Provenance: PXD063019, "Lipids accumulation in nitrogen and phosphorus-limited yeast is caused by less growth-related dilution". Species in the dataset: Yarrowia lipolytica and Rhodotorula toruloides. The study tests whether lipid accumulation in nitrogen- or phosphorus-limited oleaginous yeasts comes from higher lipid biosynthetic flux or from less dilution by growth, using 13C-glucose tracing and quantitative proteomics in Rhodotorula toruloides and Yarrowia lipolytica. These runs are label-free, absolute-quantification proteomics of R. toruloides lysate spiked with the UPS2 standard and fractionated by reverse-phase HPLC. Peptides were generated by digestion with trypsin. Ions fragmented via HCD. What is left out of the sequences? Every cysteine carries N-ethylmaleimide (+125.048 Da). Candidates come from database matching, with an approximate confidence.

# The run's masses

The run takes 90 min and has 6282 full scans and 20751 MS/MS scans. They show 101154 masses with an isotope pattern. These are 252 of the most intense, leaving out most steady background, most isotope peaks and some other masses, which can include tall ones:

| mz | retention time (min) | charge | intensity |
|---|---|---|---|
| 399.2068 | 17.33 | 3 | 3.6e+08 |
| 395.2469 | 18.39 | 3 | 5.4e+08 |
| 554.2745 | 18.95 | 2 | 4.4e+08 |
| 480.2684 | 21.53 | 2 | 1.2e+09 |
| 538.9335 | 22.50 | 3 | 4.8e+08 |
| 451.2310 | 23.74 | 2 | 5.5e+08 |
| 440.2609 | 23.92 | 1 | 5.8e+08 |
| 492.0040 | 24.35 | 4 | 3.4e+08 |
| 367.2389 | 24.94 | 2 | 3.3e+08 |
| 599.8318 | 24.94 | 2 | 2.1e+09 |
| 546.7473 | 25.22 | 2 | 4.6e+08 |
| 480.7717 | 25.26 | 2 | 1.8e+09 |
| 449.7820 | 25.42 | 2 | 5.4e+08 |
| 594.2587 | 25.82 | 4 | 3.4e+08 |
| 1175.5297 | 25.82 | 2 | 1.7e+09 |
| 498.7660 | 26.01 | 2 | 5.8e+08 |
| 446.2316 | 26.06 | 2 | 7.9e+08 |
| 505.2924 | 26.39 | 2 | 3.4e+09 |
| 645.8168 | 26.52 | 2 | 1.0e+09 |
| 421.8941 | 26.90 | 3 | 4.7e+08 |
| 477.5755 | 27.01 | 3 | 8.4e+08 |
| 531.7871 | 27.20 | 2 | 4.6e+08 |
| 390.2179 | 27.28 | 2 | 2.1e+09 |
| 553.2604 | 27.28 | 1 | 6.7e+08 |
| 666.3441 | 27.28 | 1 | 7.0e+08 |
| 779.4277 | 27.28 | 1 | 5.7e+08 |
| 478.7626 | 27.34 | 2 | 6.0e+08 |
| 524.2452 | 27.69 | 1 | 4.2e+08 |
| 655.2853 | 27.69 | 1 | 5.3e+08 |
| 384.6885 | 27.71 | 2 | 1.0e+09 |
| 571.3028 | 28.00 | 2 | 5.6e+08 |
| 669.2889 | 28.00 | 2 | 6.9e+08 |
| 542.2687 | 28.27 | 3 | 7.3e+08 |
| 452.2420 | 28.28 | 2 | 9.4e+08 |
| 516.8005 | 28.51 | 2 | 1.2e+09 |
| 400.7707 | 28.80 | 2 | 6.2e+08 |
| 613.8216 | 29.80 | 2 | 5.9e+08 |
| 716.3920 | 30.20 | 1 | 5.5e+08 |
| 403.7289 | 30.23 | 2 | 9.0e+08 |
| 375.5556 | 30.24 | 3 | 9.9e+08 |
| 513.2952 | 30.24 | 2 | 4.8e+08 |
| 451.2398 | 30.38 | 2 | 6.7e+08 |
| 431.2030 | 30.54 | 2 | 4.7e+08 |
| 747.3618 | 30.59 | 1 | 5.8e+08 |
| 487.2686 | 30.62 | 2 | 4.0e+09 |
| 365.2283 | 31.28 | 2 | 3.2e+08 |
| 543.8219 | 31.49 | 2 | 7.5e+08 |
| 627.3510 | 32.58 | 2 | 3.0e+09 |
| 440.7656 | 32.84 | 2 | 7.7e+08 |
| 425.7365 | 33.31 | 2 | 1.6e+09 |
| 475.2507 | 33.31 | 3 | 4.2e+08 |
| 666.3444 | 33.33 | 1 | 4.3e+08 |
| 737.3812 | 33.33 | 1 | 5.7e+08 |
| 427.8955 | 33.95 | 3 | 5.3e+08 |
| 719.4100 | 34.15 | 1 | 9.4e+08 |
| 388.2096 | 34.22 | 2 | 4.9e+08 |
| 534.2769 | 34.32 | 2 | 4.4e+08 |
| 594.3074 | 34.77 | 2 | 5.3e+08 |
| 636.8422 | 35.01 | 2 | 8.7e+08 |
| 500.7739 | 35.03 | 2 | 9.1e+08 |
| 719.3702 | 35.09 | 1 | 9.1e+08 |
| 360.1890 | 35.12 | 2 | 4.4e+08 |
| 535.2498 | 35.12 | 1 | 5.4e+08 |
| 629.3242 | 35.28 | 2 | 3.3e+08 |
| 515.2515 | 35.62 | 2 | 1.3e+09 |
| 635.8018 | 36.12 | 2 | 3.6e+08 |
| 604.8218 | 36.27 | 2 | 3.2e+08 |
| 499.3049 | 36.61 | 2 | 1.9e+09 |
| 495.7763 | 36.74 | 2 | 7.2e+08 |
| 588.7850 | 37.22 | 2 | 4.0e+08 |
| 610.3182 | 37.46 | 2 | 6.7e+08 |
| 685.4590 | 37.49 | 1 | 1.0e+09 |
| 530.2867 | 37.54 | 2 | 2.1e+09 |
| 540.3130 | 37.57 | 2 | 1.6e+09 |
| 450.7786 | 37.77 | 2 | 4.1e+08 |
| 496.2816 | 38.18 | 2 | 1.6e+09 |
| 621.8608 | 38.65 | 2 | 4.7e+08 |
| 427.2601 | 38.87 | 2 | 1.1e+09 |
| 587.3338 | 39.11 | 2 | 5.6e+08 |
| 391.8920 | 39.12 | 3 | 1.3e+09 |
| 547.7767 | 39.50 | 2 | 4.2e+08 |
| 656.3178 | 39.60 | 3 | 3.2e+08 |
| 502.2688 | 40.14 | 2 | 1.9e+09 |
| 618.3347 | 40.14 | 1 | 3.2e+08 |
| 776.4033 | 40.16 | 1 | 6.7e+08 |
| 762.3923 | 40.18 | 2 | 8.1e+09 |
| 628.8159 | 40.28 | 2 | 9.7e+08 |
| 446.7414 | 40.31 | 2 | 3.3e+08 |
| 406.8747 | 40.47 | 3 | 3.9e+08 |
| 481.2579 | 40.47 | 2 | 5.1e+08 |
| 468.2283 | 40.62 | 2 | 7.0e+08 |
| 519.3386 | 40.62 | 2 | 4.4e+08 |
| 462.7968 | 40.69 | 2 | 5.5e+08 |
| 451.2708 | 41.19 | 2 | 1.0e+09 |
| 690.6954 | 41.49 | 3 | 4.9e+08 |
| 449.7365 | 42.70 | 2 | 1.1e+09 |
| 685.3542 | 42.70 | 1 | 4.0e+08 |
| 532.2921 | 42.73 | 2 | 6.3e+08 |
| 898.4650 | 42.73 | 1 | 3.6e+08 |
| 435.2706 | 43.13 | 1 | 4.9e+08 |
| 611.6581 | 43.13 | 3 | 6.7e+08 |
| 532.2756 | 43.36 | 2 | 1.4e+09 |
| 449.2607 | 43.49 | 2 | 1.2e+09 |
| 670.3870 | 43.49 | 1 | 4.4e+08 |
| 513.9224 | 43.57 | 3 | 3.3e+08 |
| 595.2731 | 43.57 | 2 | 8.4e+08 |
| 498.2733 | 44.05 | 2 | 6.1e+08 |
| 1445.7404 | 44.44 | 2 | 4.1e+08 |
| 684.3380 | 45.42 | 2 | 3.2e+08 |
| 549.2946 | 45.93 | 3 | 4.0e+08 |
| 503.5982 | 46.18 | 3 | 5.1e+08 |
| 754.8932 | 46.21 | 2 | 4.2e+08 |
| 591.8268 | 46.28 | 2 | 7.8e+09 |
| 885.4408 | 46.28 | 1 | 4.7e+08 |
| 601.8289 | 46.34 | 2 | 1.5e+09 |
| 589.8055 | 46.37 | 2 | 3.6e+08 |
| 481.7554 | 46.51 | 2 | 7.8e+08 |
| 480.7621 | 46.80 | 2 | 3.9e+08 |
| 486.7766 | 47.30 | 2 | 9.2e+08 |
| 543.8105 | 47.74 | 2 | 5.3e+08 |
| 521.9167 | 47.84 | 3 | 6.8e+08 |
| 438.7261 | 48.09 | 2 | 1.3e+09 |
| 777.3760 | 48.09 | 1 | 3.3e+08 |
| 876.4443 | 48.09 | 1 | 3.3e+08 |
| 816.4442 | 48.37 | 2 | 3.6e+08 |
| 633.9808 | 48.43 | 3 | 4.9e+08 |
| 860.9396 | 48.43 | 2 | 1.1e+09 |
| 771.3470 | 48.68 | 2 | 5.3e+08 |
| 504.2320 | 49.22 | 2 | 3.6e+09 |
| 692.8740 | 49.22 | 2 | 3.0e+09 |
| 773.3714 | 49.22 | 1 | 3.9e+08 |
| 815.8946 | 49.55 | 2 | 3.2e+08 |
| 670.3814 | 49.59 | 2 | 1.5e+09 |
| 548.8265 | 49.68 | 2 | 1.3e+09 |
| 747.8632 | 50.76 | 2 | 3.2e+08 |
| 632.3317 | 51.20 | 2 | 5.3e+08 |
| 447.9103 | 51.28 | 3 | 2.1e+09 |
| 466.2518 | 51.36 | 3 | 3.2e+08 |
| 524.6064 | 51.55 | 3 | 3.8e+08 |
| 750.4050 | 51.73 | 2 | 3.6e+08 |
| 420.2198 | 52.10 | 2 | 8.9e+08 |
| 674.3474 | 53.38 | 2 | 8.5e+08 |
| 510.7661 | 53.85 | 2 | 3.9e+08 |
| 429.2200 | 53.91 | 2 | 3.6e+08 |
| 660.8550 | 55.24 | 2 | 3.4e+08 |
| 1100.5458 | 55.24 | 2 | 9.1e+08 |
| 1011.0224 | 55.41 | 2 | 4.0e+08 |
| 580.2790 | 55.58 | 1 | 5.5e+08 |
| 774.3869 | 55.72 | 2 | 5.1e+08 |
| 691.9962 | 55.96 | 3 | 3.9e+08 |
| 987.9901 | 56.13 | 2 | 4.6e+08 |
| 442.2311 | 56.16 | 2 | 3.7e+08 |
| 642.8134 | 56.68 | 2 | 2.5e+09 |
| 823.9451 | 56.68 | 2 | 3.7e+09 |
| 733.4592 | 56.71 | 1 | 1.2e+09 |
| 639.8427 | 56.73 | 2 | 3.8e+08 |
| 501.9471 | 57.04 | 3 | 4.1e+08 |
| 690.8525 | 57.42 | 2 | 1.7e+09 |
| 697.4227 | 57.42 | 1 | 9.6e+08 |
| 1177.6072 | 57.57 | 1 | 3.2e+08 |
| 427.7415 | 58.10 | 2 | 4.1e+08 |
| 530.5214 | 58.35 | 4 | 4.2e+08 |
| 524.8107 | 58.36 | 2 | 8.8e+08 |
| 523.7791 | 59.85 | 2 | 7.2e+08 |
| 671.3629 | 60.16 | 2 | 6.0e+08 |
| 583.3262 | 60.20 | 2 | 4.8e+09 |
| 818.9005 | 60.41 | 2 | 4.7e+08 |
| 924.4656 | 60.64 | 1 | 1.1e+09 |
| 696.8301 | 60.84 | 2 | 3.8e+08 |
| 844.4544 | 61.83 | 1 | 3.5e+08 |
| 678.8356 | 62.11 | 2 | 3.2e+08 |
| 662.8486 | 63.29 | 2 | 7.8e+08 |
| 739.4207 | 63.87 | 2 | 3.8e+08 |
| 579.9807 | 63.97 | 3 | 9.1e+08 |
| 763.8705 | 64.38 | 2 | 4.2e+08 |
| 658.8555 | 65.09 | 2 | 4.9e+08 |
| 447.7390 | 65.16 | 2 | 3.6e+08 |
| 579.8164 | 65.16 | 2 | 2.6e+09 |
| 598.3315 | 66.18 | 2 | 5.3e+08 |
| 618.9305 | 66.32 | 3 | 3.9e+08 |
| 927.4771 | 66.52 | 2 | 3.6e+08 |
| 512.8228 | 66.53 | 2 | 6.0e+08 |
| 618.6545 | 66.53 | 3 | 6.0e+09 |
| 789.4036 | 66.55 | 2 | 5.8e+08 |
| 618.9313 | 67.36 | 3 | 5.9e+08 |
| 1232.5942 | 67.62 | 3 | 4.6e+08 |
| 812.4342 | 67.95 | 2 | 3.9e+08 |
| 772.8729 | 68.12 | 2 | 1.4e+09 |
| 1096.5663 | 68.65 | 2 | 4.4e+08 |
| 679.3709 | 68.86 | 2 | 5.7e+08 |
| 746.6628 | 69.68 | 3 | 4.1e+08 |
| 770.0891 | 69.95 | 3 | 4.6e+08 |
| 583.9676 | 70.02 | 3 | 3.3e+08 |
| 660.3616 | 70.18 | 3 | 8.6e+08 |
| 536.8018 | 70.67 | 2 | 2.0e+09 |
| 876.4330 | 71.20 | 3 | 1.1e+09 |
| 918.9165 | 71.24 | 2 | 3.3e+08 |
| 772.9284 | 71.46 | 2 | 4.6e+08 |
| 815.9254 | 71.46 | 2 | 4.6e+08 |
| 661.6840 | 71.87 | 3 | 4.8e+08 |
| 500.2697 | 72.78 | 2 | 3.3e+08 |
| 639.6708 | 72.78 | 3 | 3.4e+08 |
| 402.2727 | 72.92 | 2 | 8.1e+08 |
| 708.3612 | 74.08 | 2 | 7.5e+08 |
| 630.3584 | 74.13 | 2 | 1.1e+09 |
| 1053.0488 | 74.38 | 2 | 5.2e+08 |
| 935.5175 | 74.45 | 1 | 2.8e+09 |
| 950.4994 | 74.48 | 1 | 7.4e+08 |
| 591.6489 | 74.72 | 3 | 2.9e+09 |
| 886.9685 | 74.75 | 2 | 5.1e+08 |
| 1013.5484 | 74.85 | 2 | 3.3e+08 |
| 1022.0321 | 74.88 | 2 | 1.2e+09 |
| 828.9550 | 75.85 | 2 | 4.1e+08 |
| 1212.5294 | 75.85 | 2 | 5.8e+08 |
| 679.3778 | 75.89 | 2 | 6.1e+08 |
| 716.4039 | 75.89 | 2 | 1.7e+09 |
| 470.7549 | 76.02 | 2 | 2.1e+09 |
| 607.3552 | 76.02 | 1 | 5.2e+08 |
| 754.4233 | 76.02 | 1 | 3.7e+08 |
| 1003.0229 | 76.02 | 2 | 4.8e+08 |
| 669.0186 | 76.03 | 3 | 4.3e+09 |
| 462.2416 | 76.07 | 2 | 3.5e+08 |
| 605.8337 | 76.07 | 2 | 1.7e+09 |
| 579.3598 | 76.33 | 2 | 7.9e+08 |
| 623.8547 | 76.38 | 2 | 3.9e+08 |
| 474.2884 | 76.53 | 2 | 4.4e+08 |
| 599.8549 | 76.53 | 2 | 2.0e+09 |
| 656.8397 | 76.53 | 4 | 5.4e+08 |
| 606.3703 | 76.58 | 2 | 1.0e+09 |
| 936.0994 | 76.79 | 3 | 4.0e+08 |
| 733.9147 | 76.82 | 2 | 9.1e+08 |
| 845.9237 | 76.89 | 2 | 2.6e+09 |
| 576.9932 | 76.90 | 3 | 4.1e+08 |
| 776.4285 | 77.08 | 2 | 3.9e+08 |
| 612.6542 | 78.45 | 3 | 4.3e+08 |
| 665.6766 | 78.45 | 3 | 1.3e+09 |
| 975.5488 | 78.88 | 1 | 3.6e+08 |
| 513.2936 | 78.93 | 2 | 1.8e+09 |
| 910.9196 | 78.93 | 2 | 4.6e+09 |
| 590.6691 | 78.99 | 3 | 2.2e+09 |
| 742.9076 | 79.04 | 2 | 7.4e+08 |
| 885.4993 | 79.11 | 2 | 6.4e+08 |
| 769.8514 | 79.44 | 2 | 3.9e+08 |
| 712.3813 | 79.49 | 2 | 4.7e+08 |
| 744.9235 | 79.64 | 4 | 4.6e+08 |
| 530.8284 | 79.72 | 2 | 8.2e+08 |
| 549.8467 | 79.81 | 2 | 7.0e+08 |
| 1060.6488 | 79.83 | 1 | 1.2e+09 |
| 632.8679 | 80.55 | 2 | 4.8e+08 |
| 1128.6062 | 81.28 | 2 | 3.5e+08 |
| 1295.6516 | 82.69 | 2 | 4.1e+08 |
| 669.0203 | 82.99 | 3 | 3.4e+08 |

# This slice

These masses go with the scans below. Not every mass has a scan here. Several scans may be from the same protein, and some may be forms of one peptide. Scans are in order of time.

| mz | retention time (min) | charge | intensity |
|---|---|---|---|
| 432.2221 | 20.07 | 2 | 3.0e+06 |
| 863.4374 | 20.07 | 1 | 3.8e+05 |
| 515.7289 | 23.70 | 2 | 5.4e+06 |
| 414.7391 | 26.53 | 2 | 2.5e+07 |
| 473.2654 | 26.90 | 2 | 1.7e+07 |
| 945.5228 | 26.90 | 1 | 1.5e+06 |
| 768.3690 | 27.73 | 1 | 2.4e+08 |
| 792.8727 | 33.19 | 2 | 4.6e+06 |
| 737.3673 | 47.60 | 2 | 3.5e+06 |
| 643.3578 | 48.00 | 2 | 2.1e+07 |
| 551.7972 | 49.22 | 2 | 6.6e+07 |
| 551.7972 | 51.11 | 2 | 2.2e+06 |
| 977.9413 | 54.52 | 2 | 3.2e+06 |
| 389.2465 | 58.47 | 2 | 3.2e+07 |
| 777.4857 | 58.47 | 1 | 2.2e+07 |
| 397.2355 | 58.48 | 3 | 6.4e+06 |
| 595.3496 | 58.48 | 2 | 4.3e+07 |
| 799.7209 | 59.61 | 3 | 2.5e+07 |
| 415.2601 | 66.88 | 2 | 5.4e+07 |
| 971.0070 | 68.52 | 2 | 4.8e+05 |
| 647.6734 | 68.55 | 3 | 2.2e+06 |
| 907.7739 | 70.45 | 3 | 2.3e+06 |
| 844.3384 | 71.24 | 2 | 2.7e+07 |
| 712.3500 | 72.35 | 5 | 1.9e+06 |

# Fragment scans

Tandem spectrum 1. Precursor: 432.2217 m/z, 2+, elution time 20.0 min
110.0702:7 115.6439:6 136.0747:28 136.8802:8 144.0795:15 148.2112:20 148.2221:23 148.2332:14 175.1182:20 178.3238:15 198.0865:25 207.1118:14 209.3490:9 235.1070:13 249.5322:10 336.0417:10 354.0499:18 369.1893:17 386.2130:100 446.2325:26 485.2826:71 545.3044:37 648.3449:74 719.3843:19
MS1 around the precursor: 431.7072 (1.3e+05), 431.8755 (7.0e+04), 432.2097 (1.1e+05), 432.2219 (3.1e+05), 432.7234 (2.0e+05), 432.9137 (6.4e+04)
Peptide candidates:
1. GSAYVPNR (prob. 95%)
Identified fragments: 136.0747 is Imm-Y, 175.1182 is y1, 198.0865 is b3-H2O, 207.1118 is AY-CO internal, 235.1070 is AY internal, 369.1893 is y3-NH3, 386.2130 is y3, 485.2826 is y4, 648.3449 is y5, 719.3843 is y6

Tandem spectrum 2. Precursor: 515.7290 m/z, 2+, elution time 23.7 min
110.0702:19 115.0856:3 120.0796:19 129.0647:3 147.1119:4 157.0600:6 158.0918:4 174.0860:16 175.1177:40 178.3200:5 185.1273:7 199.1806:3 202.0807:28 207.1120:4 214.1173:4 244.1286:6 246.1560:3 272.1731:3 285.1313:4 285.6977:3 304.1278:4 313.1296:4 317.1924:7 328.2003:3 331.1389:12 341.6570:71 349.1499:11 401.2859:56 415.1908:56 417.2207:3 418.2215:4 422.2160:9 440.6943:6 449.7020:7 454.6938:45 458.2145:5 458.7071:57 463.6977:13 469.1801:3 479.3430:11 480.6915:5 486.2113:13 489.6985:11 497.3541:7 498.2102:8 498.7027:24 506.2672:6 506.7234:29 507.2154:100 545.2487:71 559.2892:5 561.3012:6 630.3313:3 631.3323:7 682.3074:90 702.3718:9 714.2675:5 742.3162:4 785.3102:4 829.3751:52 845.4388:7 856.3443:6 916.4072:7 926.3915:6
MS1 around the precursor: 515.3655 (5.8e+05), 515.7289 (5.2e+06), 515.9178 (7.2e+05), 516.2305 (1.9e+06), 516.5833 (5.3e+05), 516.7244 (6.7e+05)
Peptide candidates:
1. NSFHCAAR (prob. 99%)
Identified fragments: 110.0702 is Imm-H, 120.0796 is Imm-F, 158.0918 is y1-NH3, 174.0860 is a2, 175.1177 is y1, 202.0807 is b2, 246.1560 is y2, 285.1313 is FH internal, 317.1924 is y3, 331.1389 is b3-H2O, 341.6570 is y5++, 349.1499 is b3, 415.1908 is y6++, 449.7020 is y7-H2O++, 458.2145 is a4, 458.7071 is y7++, 469.1801 is b4-NH3, 486.2113 is b4, 506.7234 is p-H2O++, 507.2154 is p-NH3++, 545.2487 is y4, 682.3074 is y5, 714.2675 is b5, 829.3751 is y6, 856.3443 is b7, 916.4072 is y7

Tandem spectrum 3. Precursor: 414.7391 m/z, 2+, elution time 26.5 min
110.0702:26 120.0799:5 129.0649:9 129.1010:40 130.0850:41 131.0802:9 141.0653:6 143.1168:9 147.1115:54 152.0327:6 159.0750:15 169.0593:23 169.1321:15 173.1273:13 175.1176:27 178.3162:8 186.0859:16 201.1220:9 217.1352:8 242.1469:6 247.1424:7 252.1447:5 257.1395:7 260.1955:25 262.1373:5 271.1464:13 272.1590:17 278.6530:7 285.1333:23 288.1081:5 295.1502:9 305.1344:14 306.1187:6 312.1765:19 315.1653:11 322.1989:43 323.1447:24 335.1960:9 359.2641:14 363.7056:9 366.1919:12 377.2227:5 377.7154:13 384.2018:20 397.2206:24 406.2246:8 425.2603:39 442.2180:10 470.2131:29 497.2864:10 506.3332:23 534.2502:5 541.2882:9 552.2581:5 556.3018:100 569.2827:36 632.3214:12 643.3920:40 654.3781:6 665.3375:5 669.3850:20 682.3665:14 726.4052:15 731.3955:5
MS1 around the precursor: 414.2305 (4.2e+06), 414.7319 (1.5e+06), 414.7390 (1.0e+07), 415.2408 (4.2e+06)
Peptide candidates:
1. GQHFVLK (prob. 99%)
Identified fragments: 110.0702 is Imm-H, 120.0799 is Imm-F, 129.1010 is y1-H2O, 130.0850 is y1-NH3, 147.1115 is y1, 169.0593 is b2-NH3, 186.0859 is b2, 247.1424 is FV internal, 257.1395 is HF-CO internal, 260.1955 is y2, 285.1333 is HF internal, 295.1502 is a3, 305.1344 is b3-H2O, 306.1187 is b3-NH3, 322.1989 is y5++, 323.1447 is b3, 359.2641 is y3, 377.7154 is y6-NH3++, 384.2018 is HFV internal, 406.2246 is p-NH3++, 442.2180 is a4, 470.2131 is b4, 497.2864 is HFVL internal, 506.3332 is y4, 541.2882 is a5, 552.2581 is b5-NH3, 569.2827 is b5, 643.3920 is y5, 665.3375 is b6-NH3, 682.3665 is b6
Likely also present: TGIMIHR, charge 2, m/z 414.23; its peaks: 159.0750 is b2, 175.1176 is y1, 272.1590 is b3, 312.1765 is y2, 425.2603 is y3, 556.3018 is y4, 669.3850 is y5, 726.4052 is y6

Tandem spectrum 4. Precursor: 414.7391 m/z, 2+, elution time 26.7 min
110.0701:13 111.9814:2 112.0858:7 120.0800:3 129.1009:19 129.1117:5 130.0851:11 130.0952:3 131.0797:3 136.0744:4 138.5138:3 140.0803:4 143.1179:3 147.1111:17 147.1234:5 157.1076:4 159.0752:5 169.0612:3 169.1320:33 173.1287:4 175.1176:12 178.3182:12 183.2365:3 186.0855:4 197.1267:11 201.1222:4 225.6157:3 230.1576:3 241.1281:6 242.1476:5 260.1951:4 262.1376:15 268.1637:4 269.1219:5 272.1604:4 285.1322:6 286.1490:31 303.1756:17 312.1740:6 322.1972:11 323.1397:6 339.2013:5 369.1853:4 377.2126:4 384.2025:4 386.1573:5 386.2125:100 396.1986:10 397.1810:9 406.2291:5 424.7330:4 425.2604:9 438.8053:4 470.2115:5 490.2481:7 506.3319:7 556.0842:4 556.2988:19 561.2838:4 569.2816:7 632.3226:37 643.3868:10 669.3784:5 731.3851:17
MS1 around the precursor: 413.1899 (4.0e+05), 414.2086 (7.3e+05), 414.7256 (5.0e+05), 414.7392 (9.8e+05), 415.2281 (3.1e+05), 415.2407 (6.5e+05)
Same precursor as scan 3 and at about the same time. Recurring here: that scan's b3, b4, b5, y1, y2, y4, y5 and y5++.
Peptide candidates:
1. GQHFVLK (prob. 90%)
Identified fragments: 110.0701 is Imm-H, 120.0800 is Imm-F, 129.1009 is y1-H2O, 130.0851 is y1-NH3, 147.1111 is y1, 169.0612 is b2-NH3, 186.0855 is b2, 260.1951 is y2, 322.1972 is y5++, 323.1397 is b3, 406.2291 is p-NH3++, 470.2115 is b4, 506.3319 is y4, 569.2816 is b5, 643.3868 is y5
Likely also present: TGIMIHR, charge 2, m/z 414.23; its peaks: 159.0752 is b2, 175.1176 is y1, 272.1604 is b3, 312.1740 is y2, 425.2604 is y3, 556.2988 is y4, 669.3784 is y5

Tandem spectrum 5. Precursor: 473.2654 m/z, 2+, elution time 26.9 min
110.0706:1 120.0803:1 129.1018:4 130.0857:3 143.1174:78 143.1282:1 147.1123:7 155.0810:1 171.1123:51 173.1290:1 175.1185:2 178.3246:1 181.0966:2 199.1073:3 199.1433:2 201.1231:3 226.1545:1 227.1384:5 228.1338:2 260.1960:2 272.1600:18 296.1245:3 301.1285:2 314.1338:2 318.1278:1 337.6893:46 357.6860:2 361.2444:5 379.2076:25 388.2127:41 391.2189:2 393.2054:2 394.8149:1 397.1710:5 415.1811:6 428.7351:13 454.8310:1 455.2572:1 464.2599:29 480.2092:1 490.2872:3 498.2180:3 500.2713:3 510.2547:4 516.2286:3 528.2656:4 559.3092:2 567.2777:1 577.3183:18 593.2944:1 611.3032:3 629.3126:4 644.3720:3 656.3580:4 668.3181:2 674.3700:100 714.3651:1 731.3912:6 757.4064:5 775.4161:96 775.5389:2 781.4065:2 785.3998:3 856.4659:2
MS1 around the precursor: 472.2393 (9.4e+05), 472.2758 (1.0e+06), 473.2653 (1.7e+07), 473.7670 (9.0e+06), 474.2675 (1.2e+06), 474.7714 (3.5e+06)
Peptide candidates:
1. AVTPSETIK (prob. 99%)
Identified fragments: 129.1018 is y1-H2O, 130.0857 is y1-NH3, 143.1174 is a2, 147.1123 is y1, 171.1123 is b2, 173.1290 is VT-CO internal, 181.0966 is TP-H2O internal, 199.1073 is TP internal, 201.1231 is VT internal, 260.1960 is y2, 272.1600 is b3, 296.1245 is PSE-H2O internal, 314.1338 is PSE internal, 318.1278 is SET internal, 337.6893 is y6++, 361.2444 is y3, 379.2076 is y7-H2O++, 388.2127 is y7++, 415.1811 is TPSE internal, 464.2599 is p-H2O++, 490.2872 is y4, 528.2656 is PSETI internal, 559.3092 is y5-H2O, 567.2777 is b6-H2O, 577.3183 is y5, 656.3580 is y6-H2O, 668.3181 is b7-H2O, 674.3700 is y6, 757.4064 is y7-H2O, 775.4161 is y7, 781.4065 is b8-H2O

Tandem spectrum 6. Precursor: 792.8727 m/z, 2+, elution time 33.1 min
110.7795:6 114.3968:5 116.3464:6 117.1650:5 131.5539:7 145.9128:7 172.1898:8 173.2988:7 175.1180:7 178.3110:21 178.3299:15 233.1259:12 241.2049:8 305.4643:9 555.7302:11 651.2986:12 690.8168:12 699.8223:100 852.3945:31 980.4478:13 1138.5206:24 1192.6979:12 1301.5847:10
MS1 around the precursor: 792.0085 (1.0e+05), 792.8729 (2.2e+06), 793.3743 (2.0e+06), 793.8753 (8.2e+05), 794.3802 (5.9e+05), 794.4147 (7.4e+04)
Peptide candidates:
1. VSPYGTQGGSSNGFAR (prob. 90%)
Identified fragments: 175.1180 is y1, 651.2986 is y13++, 690.8168 is y14-H2O++, 699.8223 is y14++, 852.3945 is y9, 980.4478 is y10, 1138.5206 is y12, 1301.5847 is y13

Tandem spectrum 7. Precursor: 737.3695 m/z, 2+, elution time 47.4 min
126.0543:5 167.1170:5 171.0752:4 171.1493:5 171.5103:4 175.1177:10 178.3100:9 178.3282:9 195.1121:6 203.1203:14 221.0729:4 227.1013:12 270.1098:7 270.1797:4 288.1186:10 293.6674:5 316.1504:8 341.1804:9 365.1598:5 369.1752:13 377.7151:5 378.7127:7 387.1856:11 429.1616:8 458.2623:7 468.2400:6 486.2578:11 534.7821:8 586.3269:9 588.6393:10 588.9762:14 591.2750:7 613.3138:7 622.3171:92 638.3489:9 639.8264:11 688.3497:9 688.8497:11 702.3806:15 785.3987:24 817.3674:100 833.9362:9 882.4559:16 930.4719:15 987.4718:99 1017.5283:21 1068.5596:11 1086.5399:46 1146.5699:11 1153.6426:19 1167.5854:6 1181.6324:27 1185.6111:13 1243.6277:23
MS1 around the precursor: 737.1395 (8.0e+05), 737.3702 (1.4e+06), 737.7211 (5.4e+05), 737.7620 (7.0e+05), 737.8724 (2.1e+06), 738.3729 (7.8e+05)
Peptide candidates:
1. ADTVVGLPEGTEER via the M+1 peak (prob. 80%)
Identified fragments: 175.1177 is y1, 227.1013 is PE internal, 270.1098 is b3-H2O, 270.1797 is VGL internal, 288.1186 is b3, 316.1504 is DTV internal, 369.1752 is b4-H2O, 387.1856 is b4, 458.2623 is a5, 468.2400 is b5-H2O, 486.2578 is b5, 591.2750 is y5, 638.3489 is b7-H2O, 817.3674 is y7, 882.4559 is b9, 987.4718 is y9, 1086.5399 is y10, 1185.6111 is y11

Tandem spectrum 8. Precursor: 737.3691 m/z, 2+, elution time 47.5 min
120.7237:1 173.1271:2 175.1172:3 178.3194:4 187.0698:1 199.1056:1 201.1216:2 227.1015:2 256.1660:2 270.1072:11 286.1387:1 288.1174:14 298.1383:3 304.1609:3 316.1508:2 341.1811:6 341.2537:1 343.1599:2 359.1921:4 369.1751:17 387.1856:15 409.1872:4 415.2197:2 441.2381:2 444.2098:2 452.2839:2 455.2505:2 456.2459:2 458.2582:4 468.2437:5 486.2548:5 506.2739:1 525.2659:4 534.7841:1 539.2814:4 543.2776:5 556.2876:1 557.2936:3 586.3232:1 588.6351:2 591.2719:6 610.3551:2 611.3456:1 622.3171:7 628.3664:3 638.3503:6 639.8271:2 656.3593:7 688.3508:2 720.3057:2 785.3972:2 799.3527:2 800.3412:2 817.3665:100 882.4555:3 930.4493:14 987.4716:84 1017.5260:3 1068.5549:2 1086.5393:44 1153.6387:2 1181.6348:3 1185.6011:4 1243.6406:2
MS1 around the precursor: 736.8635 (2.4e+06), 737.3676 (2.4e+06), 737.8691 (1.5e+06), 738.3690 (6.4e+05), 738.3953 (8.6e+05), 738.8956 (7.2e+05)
Peptide candidates:
1. ADTVVGLPEGTEER via the M+1 peak (prob. 99%)
Identified fragments: 173.1271 is TV-CO internal, 175.1172 is y1, 187.0698 is b2, 199.1056 is PE-CO internal, 201.1216 is TV internal, 227.1015 is PE internal, 256.1660 is VVG internal, 270.1072 is b3-H2O, 288.1174 is b3, 298.1383 is DTV-H2O internal, 304.1609 is y2, 316.1508 is DTV internal, 359.1921 is a4, 369.1751 is b4-H2O, 387.1856 is b4, 409.1872 is y7++, 415.2197 is DTVV internal, 458.2582 is a5, 468.2437 is b5-H2O, 486.2548 is b5, 525.2659 is b6-H2O, 543.2776 is b6, 591.2719 is y5, 628.3664 is a7, 638.3503 is b7-H2O, 656.3593 is b7, 799.3527 is y7-H2O, 800.3412 is y7-NH3, 817.3665 is y7, 882.4555 is b9, 930.4493 is y8, 987.4716 is y9, 1086.5393 is y10, 1185.6011 is y11

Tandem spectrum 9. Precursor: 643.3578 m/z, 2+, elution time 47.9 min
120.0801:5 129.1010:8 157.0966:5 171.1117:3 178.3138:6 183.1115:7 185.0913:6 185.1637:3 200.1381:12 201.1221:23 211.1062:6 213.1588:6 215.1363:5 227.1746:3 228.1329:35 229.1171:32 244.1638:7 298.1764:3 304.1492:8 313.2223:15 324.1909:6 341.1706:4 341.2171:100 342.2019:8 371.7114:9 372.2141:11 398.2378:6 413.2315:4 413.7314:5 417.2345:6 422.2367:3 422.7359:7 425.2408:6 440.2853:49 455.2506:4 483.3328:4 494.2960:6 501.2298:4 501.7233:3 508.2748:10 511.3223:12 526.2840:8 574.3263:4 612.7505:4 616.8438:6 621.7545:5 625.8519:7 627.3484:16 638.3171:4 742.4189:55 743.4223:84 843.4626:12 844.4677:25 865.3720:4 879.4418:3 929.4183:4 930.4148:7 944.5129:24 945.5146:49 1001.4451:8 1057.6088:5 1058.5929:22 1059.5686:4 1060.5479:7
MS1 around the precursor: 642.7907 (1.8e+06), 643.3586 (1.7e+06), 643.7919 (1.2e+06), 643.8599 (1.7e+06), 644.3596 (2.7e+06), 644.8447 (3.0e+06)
Peptide candidates:
1. EVITTPAGLTQR (prob. 90%)
Identified fragments: 201.1221 is a2, 211.1062 is b2-H2O, 229.1171 is b2, 324.1909 is b3-H2O, 342.2019 is b3, 371.7114 is y7++, 413.2315 is y8-H2O++, 422.2367 is y8++, 425.2408 is b4-H2O, 526.2840 is b5-H2O, 574.3263 is y5, 627.3484 is y6-H2O, 742.4189 is y7, 843.4626 is y8, 944.5129 is y9, 1057.6088 is y10

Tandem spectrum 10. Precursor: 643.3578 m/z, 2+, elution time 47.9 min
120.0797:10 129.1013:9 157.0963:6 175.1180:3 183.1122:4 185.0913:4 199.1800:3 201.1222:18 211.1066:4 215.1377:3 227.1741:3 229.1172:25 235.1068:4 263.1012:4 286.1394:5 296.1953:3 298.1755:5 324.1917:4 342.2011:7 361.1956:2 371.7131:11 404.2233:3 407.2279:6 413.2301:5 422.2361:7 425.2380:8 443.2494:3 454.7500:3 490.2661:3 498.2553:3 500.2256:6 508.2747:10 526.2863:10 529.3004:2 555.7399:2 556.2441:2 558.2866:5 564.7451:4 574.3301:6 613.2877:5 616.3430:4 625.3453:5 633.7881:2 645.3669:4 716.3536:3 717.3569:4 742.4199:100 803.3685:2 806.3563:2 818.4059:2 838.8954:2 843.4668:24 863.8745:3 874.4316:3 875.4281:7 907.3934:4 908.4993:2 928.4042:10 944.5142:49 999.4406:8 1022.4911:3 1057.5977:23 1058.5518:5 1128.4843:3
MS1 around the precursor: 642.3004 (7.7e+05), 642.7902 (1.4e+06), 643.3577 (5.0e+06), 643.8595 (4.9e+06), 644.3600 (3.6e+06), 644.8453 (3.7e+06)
The same precursor as scan 9 and at about the same time. Shared peaks include that scan's b3, y5, y7, y7++, y8, y8++, y9 and y10.
Peptide candidates:
1. EVITTPAGLTQR (prob. 99%)
Identified fragments: 175.1180 is y1, 201.1222 is a2, 211.1066 is b2-H2O, 215.1377 is IT internal, 229.1172 is b2, 324.1917 is b3-H2O, 342.2011 is b3, 371.7131 is y7++, 404.2233 is y3, 413.2301 is y8-H2O++, 422.2361 is y8++, 425.2380 is b4-H2O, 443.2494 is b4, 526.2863 is b5-H2O, 529.3004 is y10++, 574.3301 is y5, 645.3669 is y6, 742.4199 is y7, 843.4668 is y8, 944.5142 is y9, 1057.5977 is y10
Likely also present: GVEAWEDHWR, charge 2, m/z 642.79; its peaks: 157.0963 is b2, 286.1394 is b3, 361.1956 is y2, 498.2553 is y3, 928.4042 is y6, 999.4406 is y7, 1128.4843 is y8

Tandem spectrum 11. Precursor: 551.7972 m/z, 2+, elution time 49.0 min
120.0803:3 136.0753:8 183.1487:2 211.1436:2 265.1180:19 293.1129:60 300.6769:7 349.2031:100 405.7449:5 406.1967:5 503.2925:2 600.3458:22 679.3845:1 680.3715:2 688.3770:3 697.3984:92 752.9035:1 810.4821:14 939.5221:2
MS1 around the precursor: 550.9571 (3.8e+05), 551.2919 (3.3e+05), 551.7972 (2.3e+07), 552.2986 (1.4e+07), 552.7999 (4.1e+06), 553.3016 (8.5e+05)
Peptide candidates:
1. YEIPPASIGR (prob. 99%)
Identified fragments: 136.0753 is Imm-Y, 183.1487 is IP-CO internal, 211.1436 is IP internal, 265.1180 is a2, 293.1129 is b2, 300.6769 is y6++, 349.2031 is y7++, 405.7449 is y8++, 406.1967 is b3, 503.2925 is y5, 600.3458 is y6, 679.3845 is y7-H2O, 680.3715 is y7-NH3, 697.3984 is y7, 810.4821 is y8, 939.5221 is y9

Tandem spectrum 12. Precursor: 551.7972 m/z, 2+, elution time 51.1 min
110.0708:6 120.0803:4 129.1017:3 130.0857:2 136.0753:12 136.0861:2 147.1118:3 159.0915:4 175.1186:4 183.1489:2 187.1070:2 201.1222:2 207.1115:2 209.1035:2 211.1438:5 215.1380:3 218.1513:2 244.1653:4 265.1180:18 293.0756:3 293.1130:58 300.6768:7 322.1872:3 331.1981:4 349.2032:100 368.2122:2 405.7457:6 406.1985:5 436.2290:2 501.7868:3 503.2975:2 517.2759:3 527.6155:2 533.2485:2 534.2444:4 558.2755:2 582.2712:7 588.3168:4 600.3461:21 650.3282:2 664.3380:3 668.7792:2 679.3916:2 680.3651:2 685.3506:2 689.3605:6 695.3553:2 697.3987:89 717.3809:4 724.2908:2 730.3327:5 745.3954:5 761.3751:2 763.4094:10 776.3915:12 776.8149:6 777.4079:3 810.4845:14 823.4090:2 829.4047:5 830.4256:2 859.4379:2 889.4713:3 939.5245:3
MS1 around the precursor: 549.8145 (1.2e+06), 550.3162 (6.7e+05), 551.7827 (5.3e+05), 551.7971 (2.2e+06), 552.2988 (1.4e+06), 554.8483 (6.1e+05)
Same precursor as scan 11, but 2 min later. Shared peaks include scan 11's y5, y6, y6++, y7, y7++, y8, y8++ and y9.
Peptide candidates:
1. YEIPPASIGR (prob. 99%)
Identified fragments: 136.0753 is Imm-Y, 175.1186 is y1, 183.1489 is IP-CO internal, 201.1222 is SI internal, 211.1438 is IP internal, 265.1180 is a2, 293.1130 is b2, 300.6768 is y6++, 349.2032 is y7++, 405.7457 is y8++, 406.1985 is b3, 503.2975 is y5, 600.3461 is y6, 679.3916 is y7-H2O, 697.3987 is y7, 810.4845 is y8, 939.5245 is y9

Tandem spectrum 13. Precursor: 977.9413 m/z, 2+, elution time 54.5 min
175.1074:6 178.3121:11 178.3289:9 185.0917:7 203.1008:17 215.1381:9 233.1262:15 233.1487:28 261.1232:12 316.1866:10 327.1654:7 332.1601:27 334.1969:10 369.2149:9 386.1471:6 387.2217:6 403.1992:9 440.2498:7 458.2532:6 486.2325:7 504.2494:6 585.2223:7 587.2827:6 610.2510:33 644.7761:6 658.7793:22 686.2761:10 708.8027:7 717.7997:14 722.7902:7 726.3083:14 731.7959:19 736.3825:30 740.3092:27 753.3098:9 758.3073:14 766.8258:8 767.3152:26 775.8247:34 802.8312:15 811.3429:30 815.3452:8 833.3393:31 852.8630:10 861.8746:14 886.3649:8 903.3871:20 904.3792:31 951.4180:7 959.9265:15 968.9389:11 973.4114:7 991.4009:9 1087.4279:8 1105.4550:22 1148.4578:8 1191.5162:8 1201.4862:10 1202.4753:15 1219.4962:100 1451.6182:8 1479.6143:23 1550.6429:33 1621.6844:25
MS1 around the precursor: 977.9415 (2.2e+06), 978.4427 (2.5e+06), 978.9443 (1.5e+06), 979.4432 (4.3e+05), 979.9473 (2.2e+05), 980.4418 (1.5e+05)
Peptide candidates:
1. ASSSHDTFASNNPYAATTL (prob. 99%)
Identified fragments: 175.1074 is TT-CO internal, 185.0917 is TT-H2O internal, 203.1008 is TT internal, 215.1381 is y2-H2O, 233.1262 is PY-CO internal, 233.1487 is y2, 261.1232 is PY internal, 316.1866 is y3-H2O, 332.1601 is PYA internal, 334.1969 is y3, 387.2217 is y4-H2O, 403.1992 is PYAA internal, 458.2532 is y5-H2O, 585.2223 is b6, 610.2510 is b12++, 658.7793 is b13++, 686.2761 is b7, 731.7959 is b14-NH3++, 736.3825 is y7, 740.3092 is b14++, 766.8258 is b15-H2O++, 767.3152 is b15-NH3++, 775.8247 is b15++, 802.8312 is b16-NH3++, 811.3429 is b16++, 833.3393 is b8, 852.8630 is b17-H2O++, 861.8746 is b17++, 886.3649 is b9-H2O, 903.3871 is b18-H2O++, 904.3792 is b9, 968.9389 is p-H2O++, 973.4114 is b10-H2O, 991.4009 is b10, 1087.4279 is b11-H2O, 1105.4550 is b11, 1201.4862 is b12-H2O, 1202.4753 is b12-NH3, 1219.4962 is b12, 1451.6182 is a14, 1479.6143 is b14, 1550.6429 is b15, 1621.6844 is b16

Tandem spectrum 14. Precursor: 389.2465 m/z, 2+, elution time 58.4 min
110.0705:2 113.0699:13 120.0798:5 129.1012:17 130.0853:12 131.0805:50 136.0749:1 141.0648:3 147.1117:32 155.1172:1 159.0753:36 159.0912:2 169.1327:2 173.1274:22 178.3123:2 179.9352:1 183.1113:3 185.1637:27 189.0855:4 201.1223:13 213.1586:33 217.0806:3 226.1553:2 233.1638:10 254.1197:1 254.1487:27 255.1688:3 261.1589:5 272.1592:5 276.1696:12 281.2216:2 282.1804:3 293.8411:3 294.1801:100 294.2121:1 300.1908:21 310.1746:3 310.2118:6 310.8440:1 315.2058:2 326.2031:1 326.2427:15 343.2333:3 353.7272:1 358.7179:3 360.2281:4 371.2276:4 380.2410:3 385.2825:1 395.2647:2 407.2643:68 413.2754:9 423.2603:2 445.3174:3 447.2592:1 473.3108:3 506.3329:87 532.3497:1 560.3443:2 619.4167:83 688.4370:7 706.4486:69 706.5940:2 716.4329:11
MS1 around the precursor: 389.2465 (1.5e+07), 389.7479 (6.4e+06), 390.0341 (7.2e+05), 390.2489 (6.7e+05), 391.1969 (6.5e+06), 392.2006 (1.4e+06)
Peptide candidates:
1. ASLVIFK (prob. 99%)
Identified fragments: 120.0798 is Imm-F, 129.1012 is y1-H2O, 130.0853 is y1-NH3, 131.0805 is a2, 141.0648 is b2-H2O, 147.1117 is y1, 159.0753 is b2, 173.1274 is SL-CO internal, 183.1113 is SL-H2O internal, 185.1637 is LV-CO internal, 201.1223 is SL internal, 213.1586 is LV internal, 233.1638 is IF-CO internal, 254.1487 is b3-H2O, 261.1589 is IF internal, 272.1592 is b3, 276.1696 is y2-H2O, 282.1804 is SLV-H2O internal, 294.1801 is y2, 300.1908 is SLV internal, 310.2118 is y5++, 326.2427 is LVI internal, 343.2333 is a4, 353.7272 is y6++, 360.2281 is VIF internal, 371.2276 is b4, 380.2410 is p-H2O++, 407.2643 is y3, 413.2754 is SLVI internal, 473.3108 is LVIF internal, 506.3329 is y4, 619.4167 is y5, 688.4370 is y6-H2O, 706.4486 is y6

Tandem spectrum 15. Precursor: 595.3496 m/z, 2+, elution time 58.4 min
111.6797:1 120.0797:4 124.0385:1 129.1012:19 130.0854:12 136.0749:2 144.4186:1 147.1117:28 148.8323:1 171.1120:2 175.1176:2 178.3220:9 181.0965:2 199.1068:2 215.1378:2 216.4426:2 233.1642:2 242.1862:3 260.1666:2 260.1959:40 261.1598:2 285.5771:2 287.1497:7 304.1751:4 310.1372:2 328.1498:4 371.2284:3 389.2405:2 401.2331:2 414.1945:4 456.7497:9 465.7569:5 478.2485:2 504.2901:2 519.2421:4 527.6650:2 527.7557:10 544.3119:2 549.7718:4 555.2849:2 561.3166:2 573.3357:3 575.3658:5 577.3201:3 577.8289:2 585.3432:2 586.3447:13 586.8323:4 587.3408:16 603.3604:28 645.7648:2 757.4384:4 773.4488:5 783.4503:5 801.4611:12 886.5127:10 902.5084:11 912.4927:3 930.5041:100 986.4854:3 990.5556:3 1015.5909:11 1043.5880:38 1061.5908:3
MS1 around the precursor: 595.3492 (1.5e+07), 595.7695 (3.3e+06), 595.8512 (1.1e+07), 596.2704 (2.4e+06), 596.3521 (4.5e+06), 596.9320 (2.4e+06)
Peptide candidates:
1. FRLSVPTELK (prob. 99%)
Identified fragments: 120.0797 is Imm-F, 129.1012 is y1-H2O, 130.0854 is y1-NH3, 147.1117 is y1, 171.1120 is PT-CO internal, 181.0965 is PT-H2O internal, 199.1068 is PT internal, 242.1862 is y2-H2O, 260.1959 is y2, 287.1497 is b2-NH3, 304.1751 is b2, 310.1372 is PTE-H2O internal, 328.1498 is PTE internal, 371.2284 is y3-H2O, 389.2405 is y3, 401.2331 is b7++, 456.7497 is b8-H2O++, 465.7569 is b8++, 504.2901 is b4, 575.3658 is a5, 585.3432 is b5-H2O, 586.3447 is p-H2O++, 586.8323 is p-NH3++, 587.3408 is y5, 603.3604 is b5, 773.4488 is y7, 783.4503 is b7-H2O, 801.4611 is b7, 886.5127 is y8, 902.5084 is a8, 912.4927 is b8-H2O, 930.5041 is b8, 1015.5909 is a9, 1043.5880 is b9

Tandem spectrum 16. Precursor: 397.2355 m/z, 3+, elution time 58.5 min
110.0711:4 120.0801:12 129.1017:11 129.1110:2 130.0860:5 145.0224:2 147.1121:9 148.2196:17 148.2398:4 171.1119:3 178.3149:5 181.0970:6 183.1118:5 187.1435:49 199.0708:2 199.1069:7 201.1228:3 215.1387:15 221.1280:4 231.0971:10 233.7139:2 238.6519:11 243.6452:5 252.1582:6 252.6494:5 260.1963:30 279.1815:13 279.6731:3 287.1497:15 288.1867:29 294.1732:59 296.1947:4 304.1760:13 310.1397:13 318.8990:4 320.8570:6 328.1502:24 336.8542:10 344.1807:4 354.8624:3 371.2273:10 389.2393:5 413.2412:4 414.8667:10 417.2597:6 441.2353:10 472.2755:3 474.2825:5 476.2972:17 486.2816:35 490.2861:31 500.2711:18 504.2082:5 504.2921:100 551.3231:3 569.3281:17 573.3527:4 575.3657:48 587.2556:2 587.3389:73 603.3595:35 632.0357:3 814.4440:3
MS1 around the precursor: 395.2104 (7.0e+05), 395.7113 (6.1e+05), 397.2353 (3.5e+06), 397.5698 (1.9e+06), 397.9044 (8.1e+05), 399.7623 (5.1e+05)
Same neutral mass as scan 15, in a different charge state and at about the same time. Shared peaks include that scan's b2, b4, b5, y1, y2, y3 and y5.
Peptide candidates:
1. FRLSVPTELK (prob. 99%)
Identified fragments: 120.0801 is Imm-F, 129.1017 is y1-H2O, 130.0860 is y1-NH3, 147.1121 is y1, 171.1119 is PT-CO internal, 181.0970 is PT-H2O internal, 183.1118 is LS-H2O internal, 199.1069 is PT internal, 201.1228 is LS internal, 231.0971 is TE internal, 243.6452 is b4-H2O++, 252.6494 is b4++, 260.1963 is y2, 287.1497 is b2-NH3, 294.1732 is y5++, 304.1760 is b2, 310.1397 is PTE-H2O internal, 328.1502 is PTE internal, 344.1807 is TEL internal, 371.2273 is y3-H2O, 389.2393 is y3, 417.2597 is b3, 441.2353 is PTEL internal, 472.2755 is y4-H2O, 476.2972 is a4, 486.2816 is b4-H2O, 490.2861 is y4, 504.2921 is b4, 569.3281 is y5-H2O, 575.3657 is a5, 587.3389 is y5, 603.3595 is b5

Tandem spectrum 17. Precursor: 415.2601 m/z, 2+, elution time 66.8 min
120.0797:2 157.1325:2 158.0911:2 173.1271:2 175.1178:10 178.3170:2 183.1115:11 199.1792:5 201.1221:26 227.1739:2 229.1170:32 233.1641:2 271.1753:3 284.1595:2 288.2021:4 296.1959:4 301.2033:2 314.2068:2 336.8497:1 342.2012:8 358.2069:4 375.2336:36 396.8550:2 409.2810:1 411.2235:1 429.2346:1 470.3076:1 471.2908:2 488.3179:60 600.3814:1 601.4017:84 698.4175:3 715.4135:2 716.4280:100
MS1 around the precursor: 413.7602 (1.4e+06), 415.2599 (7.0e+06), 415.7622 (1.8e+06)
Peptide candidates:
1. IDILSLR (prob. 65%)
2. LDLISLR (prob. 35%)
These differ only by I and L, which have the same mass.
Identified fragments for the first candidate: 158.0911 is y1-NH3, 175.1178 is y1, 199.1792 is IL-CO internal, 201.1221 is a2, 227.1739 is IL internal, 229.1170 is b2, 271.1753 is y2-NH3, 288.2021 is y2, 301.2033 is y5++, 314.2068 is a3, 342.2012 is b3, 358.2069 is y3-NH3, 375.2336 is y3, 429.2346 is DILS internal, 470.3076 is y4-H2O, 471.2908 is y4-NH3, 488.3179 is y4, 601.4017 is y5, 698.4175 is y6-H2O, 716.4280 is y6

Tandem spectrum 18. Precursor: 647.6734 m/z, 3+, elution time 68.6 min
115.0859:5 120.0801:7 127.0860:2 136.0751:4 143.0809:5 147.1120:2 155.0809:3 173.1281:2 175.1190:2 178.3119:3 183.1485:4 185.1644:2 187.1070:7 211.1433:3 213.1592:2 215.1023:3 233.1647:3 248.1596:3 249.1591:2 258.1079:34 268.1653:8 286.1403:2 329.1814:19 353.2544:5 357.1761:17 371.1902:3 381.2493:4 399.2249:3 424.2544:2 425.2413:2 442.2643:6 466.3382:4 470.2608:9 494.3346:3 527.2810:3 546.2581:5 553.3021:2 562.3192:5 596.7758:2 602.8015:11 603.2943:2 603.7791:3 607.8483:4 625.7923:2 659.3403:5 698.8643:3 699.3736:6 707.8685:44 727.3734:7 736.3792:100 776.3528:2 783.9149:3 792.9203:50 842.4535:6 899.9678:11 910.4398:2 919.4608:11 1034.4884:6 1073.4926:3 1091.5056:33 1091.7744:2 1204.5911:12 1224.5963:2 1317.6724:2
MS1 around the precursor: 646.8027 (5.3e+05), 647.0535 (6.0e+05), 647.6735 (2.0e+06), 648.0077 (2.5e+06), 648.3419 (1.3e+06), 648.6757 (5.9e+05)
Peptide candidates:
1. AADVLGPLLGDGYHGTGVTK (prob. 99%)
Identified fragments: 115.0859 is a2, 127.0860 is GP-CO internal, 136.0751 is Imm-Y, 143.0809 is b2, 147.1120 is y1, 155.0809 is GP internal, 183.1485 is PL-CO internal, 185.1644 is VL-CO internal, 187.1070 is DV-CO internal, 211.1433 is PL internal, 213.1592 is VL internal, 215.1023 is DV internal, 248.1596 is y2, 258.1079 is b3, 268.1653 is LGP internal, 286.1403 is ADV internal, 329.1814 is a4, 357.1761 is b4, 381.2493 is LGPL internal, 399.2249 is ADVL internal, 442.2643 is a5, 470.2608 is b5, 527.2810 is b6, 546.2581 is y11++, 562.3192 is y6, 602.8015 is y12++, 659.3403 is y13++, 698.8643 is y14-H2O++, 699.3736 is y7, 707.8685 is y14++, 727.3734 is y15-H2O++, 736.3792 is y15++, 783.9149 is y16-H2O++, 792.9203 is y16++, 842.4535 is y17++, 899.9678 is y18++, 919.4608 is y9, 1034.4884 is y10, 1073.4926 is y11-H2O, 1091.5056 is y11, 1204.5911 is y12, 1317.6724 is y13

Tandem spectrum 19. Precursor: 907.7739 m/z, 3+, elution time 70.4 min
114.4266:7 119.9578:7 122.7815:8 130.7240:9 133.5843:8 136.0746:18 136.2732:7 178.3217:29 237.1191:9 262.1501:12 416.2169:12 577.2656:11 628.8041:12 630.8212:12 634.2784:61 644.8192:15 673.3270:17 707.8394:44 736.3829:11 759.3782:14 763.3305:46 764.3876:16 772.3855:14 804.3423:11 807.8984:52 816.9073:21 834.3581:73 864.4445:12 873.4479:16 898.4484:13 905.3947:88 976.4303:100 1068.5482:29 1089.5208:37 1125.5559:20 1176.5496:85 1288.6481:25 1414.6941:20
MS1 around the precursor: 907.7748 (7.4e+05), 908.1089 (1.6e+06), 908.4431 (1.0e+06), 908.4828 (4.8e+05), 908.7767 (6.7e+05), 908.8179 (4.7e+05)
Peptide candidates:
1. APSFLHSASGLGYGSISIAAAEGGEESR (prob. 99%)
Identified fragments: 136.0746 is Imm-Y, 262.1501 is y2, 577.2656 is y5, 634.2784 is y6, 644.8192 is b13++, 673.3270 is b14++, 707.8394 is b15-H2O++, 763.3305 is y7, 764.3876 is b16-H2O++, 807.8984 is b17-H2O++, 816.9073 is b17++, 834.3581 is y8, 864.4445 is b18-H2O++, 873.4479 is b18++, 898.4484 is b9, 905.3947 is y9, 976.4303 is y10, 1068.5482 is b11, 1089.5208 is y11, 1125.5559 is b12, 1176.5496 is y12, 1288.6481 is b13, 1414.6941 is b15-H2O

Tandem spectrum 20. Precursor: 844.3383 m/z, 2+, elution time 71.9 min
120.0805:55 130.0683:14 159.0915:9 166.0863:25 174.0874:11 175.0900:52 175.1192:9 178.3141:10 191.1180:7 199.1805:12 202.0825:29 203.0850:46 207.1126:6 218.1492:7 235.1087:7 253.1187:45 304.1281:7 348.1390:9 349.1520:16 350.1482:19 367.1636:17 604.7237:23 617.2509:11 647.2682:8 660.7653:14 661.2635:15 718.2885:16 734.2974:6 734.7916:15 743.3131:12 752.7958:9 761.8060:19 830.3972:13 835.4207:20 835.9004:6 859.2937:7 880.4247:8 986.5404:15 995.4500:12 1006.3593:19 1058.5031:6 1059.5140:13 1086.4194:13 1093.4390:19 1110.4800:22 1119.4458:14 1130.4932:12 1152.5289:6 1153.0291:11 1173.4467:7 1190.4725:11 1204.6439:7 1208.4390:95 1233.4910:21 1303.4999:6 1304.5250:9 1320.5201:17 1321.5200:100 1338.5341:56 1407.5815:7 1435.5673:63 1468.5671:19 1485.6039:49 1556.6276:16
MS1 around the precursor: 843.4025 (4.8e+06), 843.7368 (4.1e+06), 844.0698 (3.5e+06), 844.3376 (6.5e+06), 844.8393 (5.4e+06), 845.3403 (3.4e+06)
Peptide candidates:
1. MAFCDDREDINSF (prob. 99%)
Identified fragments: 120.0805 is Imm-F, 166.0863 is y1, 174.0874 is NS-CO internal, 175.0900 is a2, 202.0825 is NS internal, 203.0850 is b2, 235.1087 is y2-H2O, 253.1187 is y2, 349.1520 is y3-H2O, 350.1482 is b3, 367.1636 is y3, 604.7237 is b9++, 660.7653 is y10-H2O++, 661.2635 is b10++, 718.2885 is b11++, 734.2974 is y11-H2O++, 734.7916 is y11-NH3++, 743.3131 is y11++, 752.7958 is b12-H2O++, 761.8060 is b12++, 880.4247 is y7, 995.4500 is y8, 1093.4390 is y9-NH3, 1110.4800 is y9, 1208.4390 is b9, 1303.4999 is b10-H2O, 1320.5201 is y10-H2O, 1321.5200 is b10, 1338.5341 is y10, 1407.5815 is a11, 1435.5673 is b11, 1468.5671 is y11-NH3, 1485.6039 is y11, 1556.6276 is y12

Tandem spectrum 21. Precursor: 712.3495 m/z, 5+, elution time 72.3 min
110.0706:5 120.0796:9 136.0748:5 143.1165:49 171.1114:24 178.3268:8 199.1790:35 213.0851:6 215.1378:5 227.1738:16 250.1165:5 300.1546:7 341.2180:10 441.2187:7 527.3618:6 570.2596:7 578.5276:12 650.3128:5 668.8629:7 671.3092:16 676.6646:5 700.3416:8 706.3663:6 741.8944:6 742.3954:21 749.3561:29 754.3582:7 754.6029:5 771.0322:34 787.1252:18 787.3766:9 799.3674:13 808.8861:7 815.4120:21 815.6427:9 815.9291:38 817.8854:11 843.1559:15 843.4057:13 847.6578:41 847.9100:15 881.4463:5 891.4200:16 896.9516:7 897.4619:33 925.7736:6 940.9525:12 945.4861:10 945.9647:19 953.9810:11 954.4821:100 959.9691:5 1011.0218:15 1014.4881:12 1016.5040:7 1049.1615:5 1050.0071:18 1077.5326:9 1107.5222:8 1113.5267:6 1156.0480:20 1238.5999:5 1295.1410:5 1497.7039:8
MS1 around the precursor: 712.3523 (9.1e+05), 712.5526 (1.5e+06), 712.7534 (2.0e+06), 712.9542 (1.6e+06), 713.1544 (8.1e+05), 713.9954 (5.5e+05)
Peptide candidates:
1. AVELLQEHAAANPDAFVFHPTWGSGLQTEHER (prob. 99%)
Identified fragments: 110.0706 is Imm-H, 120.0796 is Imm-F, 143.1165 is a2, 171.1114 is b2, 300.1546 is b3, 441.2187 is y3, 570.2596 is y4, 650.3128 is y11++, 671.3092 is y5, 676.6646 is y17+++, 700.3416 is y18+++, 749.3561 is y13++, 771.0322 is y20+++, 799.3674 is y6, 808.8861 is y14-H2O++, 817.8854 is y14++, 891.4200 is y15++, 925.7736 is y25+++, 940.9525 is y16++, 1014.4881 is y17++, 1049.1615 is y28+++, 1050.0071 is y18++, 1107.5222 is y19++, 1113.5267 is y10, 1156.0480 is y20++, 1497.7039 is y13

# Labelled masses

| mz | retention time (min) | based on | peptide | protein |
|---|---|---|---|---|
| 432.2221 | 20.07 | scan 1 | GSAYVPNR | Etoposide-induced protein 2.4 (EI24)-domain containing protein (A0A0K3CHN2) |
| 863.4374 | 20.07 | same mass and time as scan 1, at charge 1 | GSAYVPNR | Etoposide-induced protein 2.4 (EI24)-domain containing protein (A0A0K3CHN2) |
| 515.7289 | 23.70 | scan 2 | NSFHCAAR | BY PROTMAP: gi|342319466|gb|EGU11414.1| DUF89 domain-containing protein [Rhodotorula glutinis ATCC 204091] (A0A0K3CNW3) |
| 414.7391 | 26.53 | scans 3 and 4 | GQHFVLK | BY PROTMAP: gi|342319466|gb|EGU11414.1| DUF89 domain-containing protein [Rhodotorula glutinis ATCC 204091] (A0A0K3CNW3) |
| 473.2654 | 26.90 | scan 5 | AVTPSETIK | BY PROTMAP: gi|342319466|gb|EGU11414.1| DUF89 domain-containing protein [Rhodotorula glutinis ATCC 204091] (A0A0K3CNW3) |
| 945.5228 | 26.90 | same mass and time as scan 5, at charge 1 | AVTPSETIK | BY PROTMAP: gi|342319466|gb|EGU11414.1| DUF89 domain-containing protein [Rhodotorula glutinis ATCC 204091] (A0A0K3CNW3) |
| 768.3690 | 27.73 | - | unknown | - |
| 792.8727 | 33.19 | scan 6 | VSPYGTQGGSSNGFAR | SNF2 family DNA-dependent ATPase (A0A2T0ABB4) |
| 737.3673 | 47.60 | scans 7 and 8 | ADTVVGLPEGTEER via the M+1 peak | BY PROTMAP: gi|342319466|gb|EGU11414.1| DUF89 domain-containing protein [Rhodotorula glutinis ATCC 204091] (A0A0K3CNW3) |
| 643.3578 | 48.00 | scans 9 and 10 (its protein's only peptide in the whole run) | EVITTPAGLTQR | BY PROTMAP: gi|342321531|gb|EGU13464.1| ATP-dependent RNA helicase DBP8 [Rhodotorula glutinis ATCC 204091] (A0A0K3CFT9) (rests on one peptide) |
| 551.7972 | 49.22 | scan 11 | YEIPPASIGR | asparagine--tRNA ligase (A0A0K3C8H1) |
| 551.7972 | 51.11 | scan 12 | YEIPPASIGR | asparagine--tRNA ligase (A0A0K3C8H1) |
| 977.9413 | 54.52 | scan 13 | ASSSHDTFASNNPYAATTL | Etoposide-induced protein 2.4 (EI24)-domain containing protein (A0A0K3CHN2) |
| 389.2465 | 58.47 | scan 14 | ASLVIFK | BY PROTMAP: gi|342319466|gb|EGU11414.1| DUF89 domain-containing protein [Rhodotorula glutinis ATCC 204091] (A0A0K3CNW3) |
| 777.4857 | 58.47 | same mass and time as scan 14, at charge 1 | ASLVIFK | BY PROTMAP: gi|342319466|gb|EGU11414.1| DUF89 domain-containing protein [Rhodotorula glutinis ATCC 204091] (A0A0K3CNW3) |
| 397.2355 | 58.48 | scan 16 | FRLSVPTELK | BY PROTMAP: gi|342319466|gb|EGU11414.1| DUF89 domain-containing protein [Rhodotorula glutinis ATCC 204091] (A0A0K3CNW3) |
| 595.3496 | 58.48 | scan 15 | FRLSVPTELK | BY PROTMAP: gi|342319466|gb|EGU11414.1| DUF89 domain-containing protein [Rhodotorula glutinis ATCC 204091] (A0A0K3CNW3) |
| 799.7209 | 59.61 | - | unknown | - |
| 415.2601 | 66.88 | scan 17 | IDILSLR (I or L uncertain) | BY PROTMAP: gi|342319466|gb|EGU11414.1| DUF89 domain-containing protein [Rhodotorula glutinis ATCC 204091] (A0A0K3CNW3) |
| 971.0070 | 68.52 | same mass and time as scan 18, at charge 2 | AADVLGPLLGDGYHGTGVTK | SNF2 family DNA-dependent ATPase (A0A2T0ABB4) |
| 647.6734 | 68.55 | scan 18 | AADVLGPLLGDGYHGTGVTK | SNF2 family DNA-dependent ATPase (A0A2T0ABB4) |
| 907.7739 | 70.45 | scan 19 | APSFLHSASGLGYGSISIAAAEGGEESR | Etoposide-induced protein 2.4 (EI24)-domain containing protein (A0A0K3CHN2) |
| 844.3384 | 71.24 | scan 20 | MAFCDDREDINSF | asparagine--tRNA ligase (A0A0K3C8H1) |
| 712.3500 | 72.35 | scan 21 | AVELLQEHAAANPDAFVFHPTWGSGLQTEHER | asparagine--tRNA ligase (A0A0K3C8H1) |

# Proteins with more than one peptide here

- Scans 1, 13 and 19: 3 peptides of Etoposide-induced protein 2.4 (EI24)-domain containing protein (FGENESH: predicted gene_7.241, A0A0K3CHN2). These scans cover residues 272-299, 303-310 and 377-395 of its 497 residues.
- Scans 2, 3, 4, 5, 8, 14, 15, 16 and 17: 7 peptides of BY PROTMAP: gi|342319466|gb|EGU11414.1| DUF89 domain-containing protein [Rhodotorula glutinis ATCC 204091] (FGENESH: predicted gene_13.68, A0A0K3CNW3). These scans cover residues 159-167, 280-287, 515-521, 632-641, 651-657, 688-694 and 698-711 of its 724 residues. Scan 7 may belong here too.
- Scans 6 and 18: 2 peptides of SNF2 family DNA-dependent ATPase (AAT19DRAFT_14315, A0A2T0ABB4). These scans cover residues 179-194 and 439-458 of its 1546 residues.
- Scans 11, 12, 20 and 21: 3 peptides of asparagine--tRNA ligase (FGENESH: predicted gene_2.193, A0A0K3C8H1). These scans cover residues 358-389, 636-648 and 660-669 of its 1058 residues.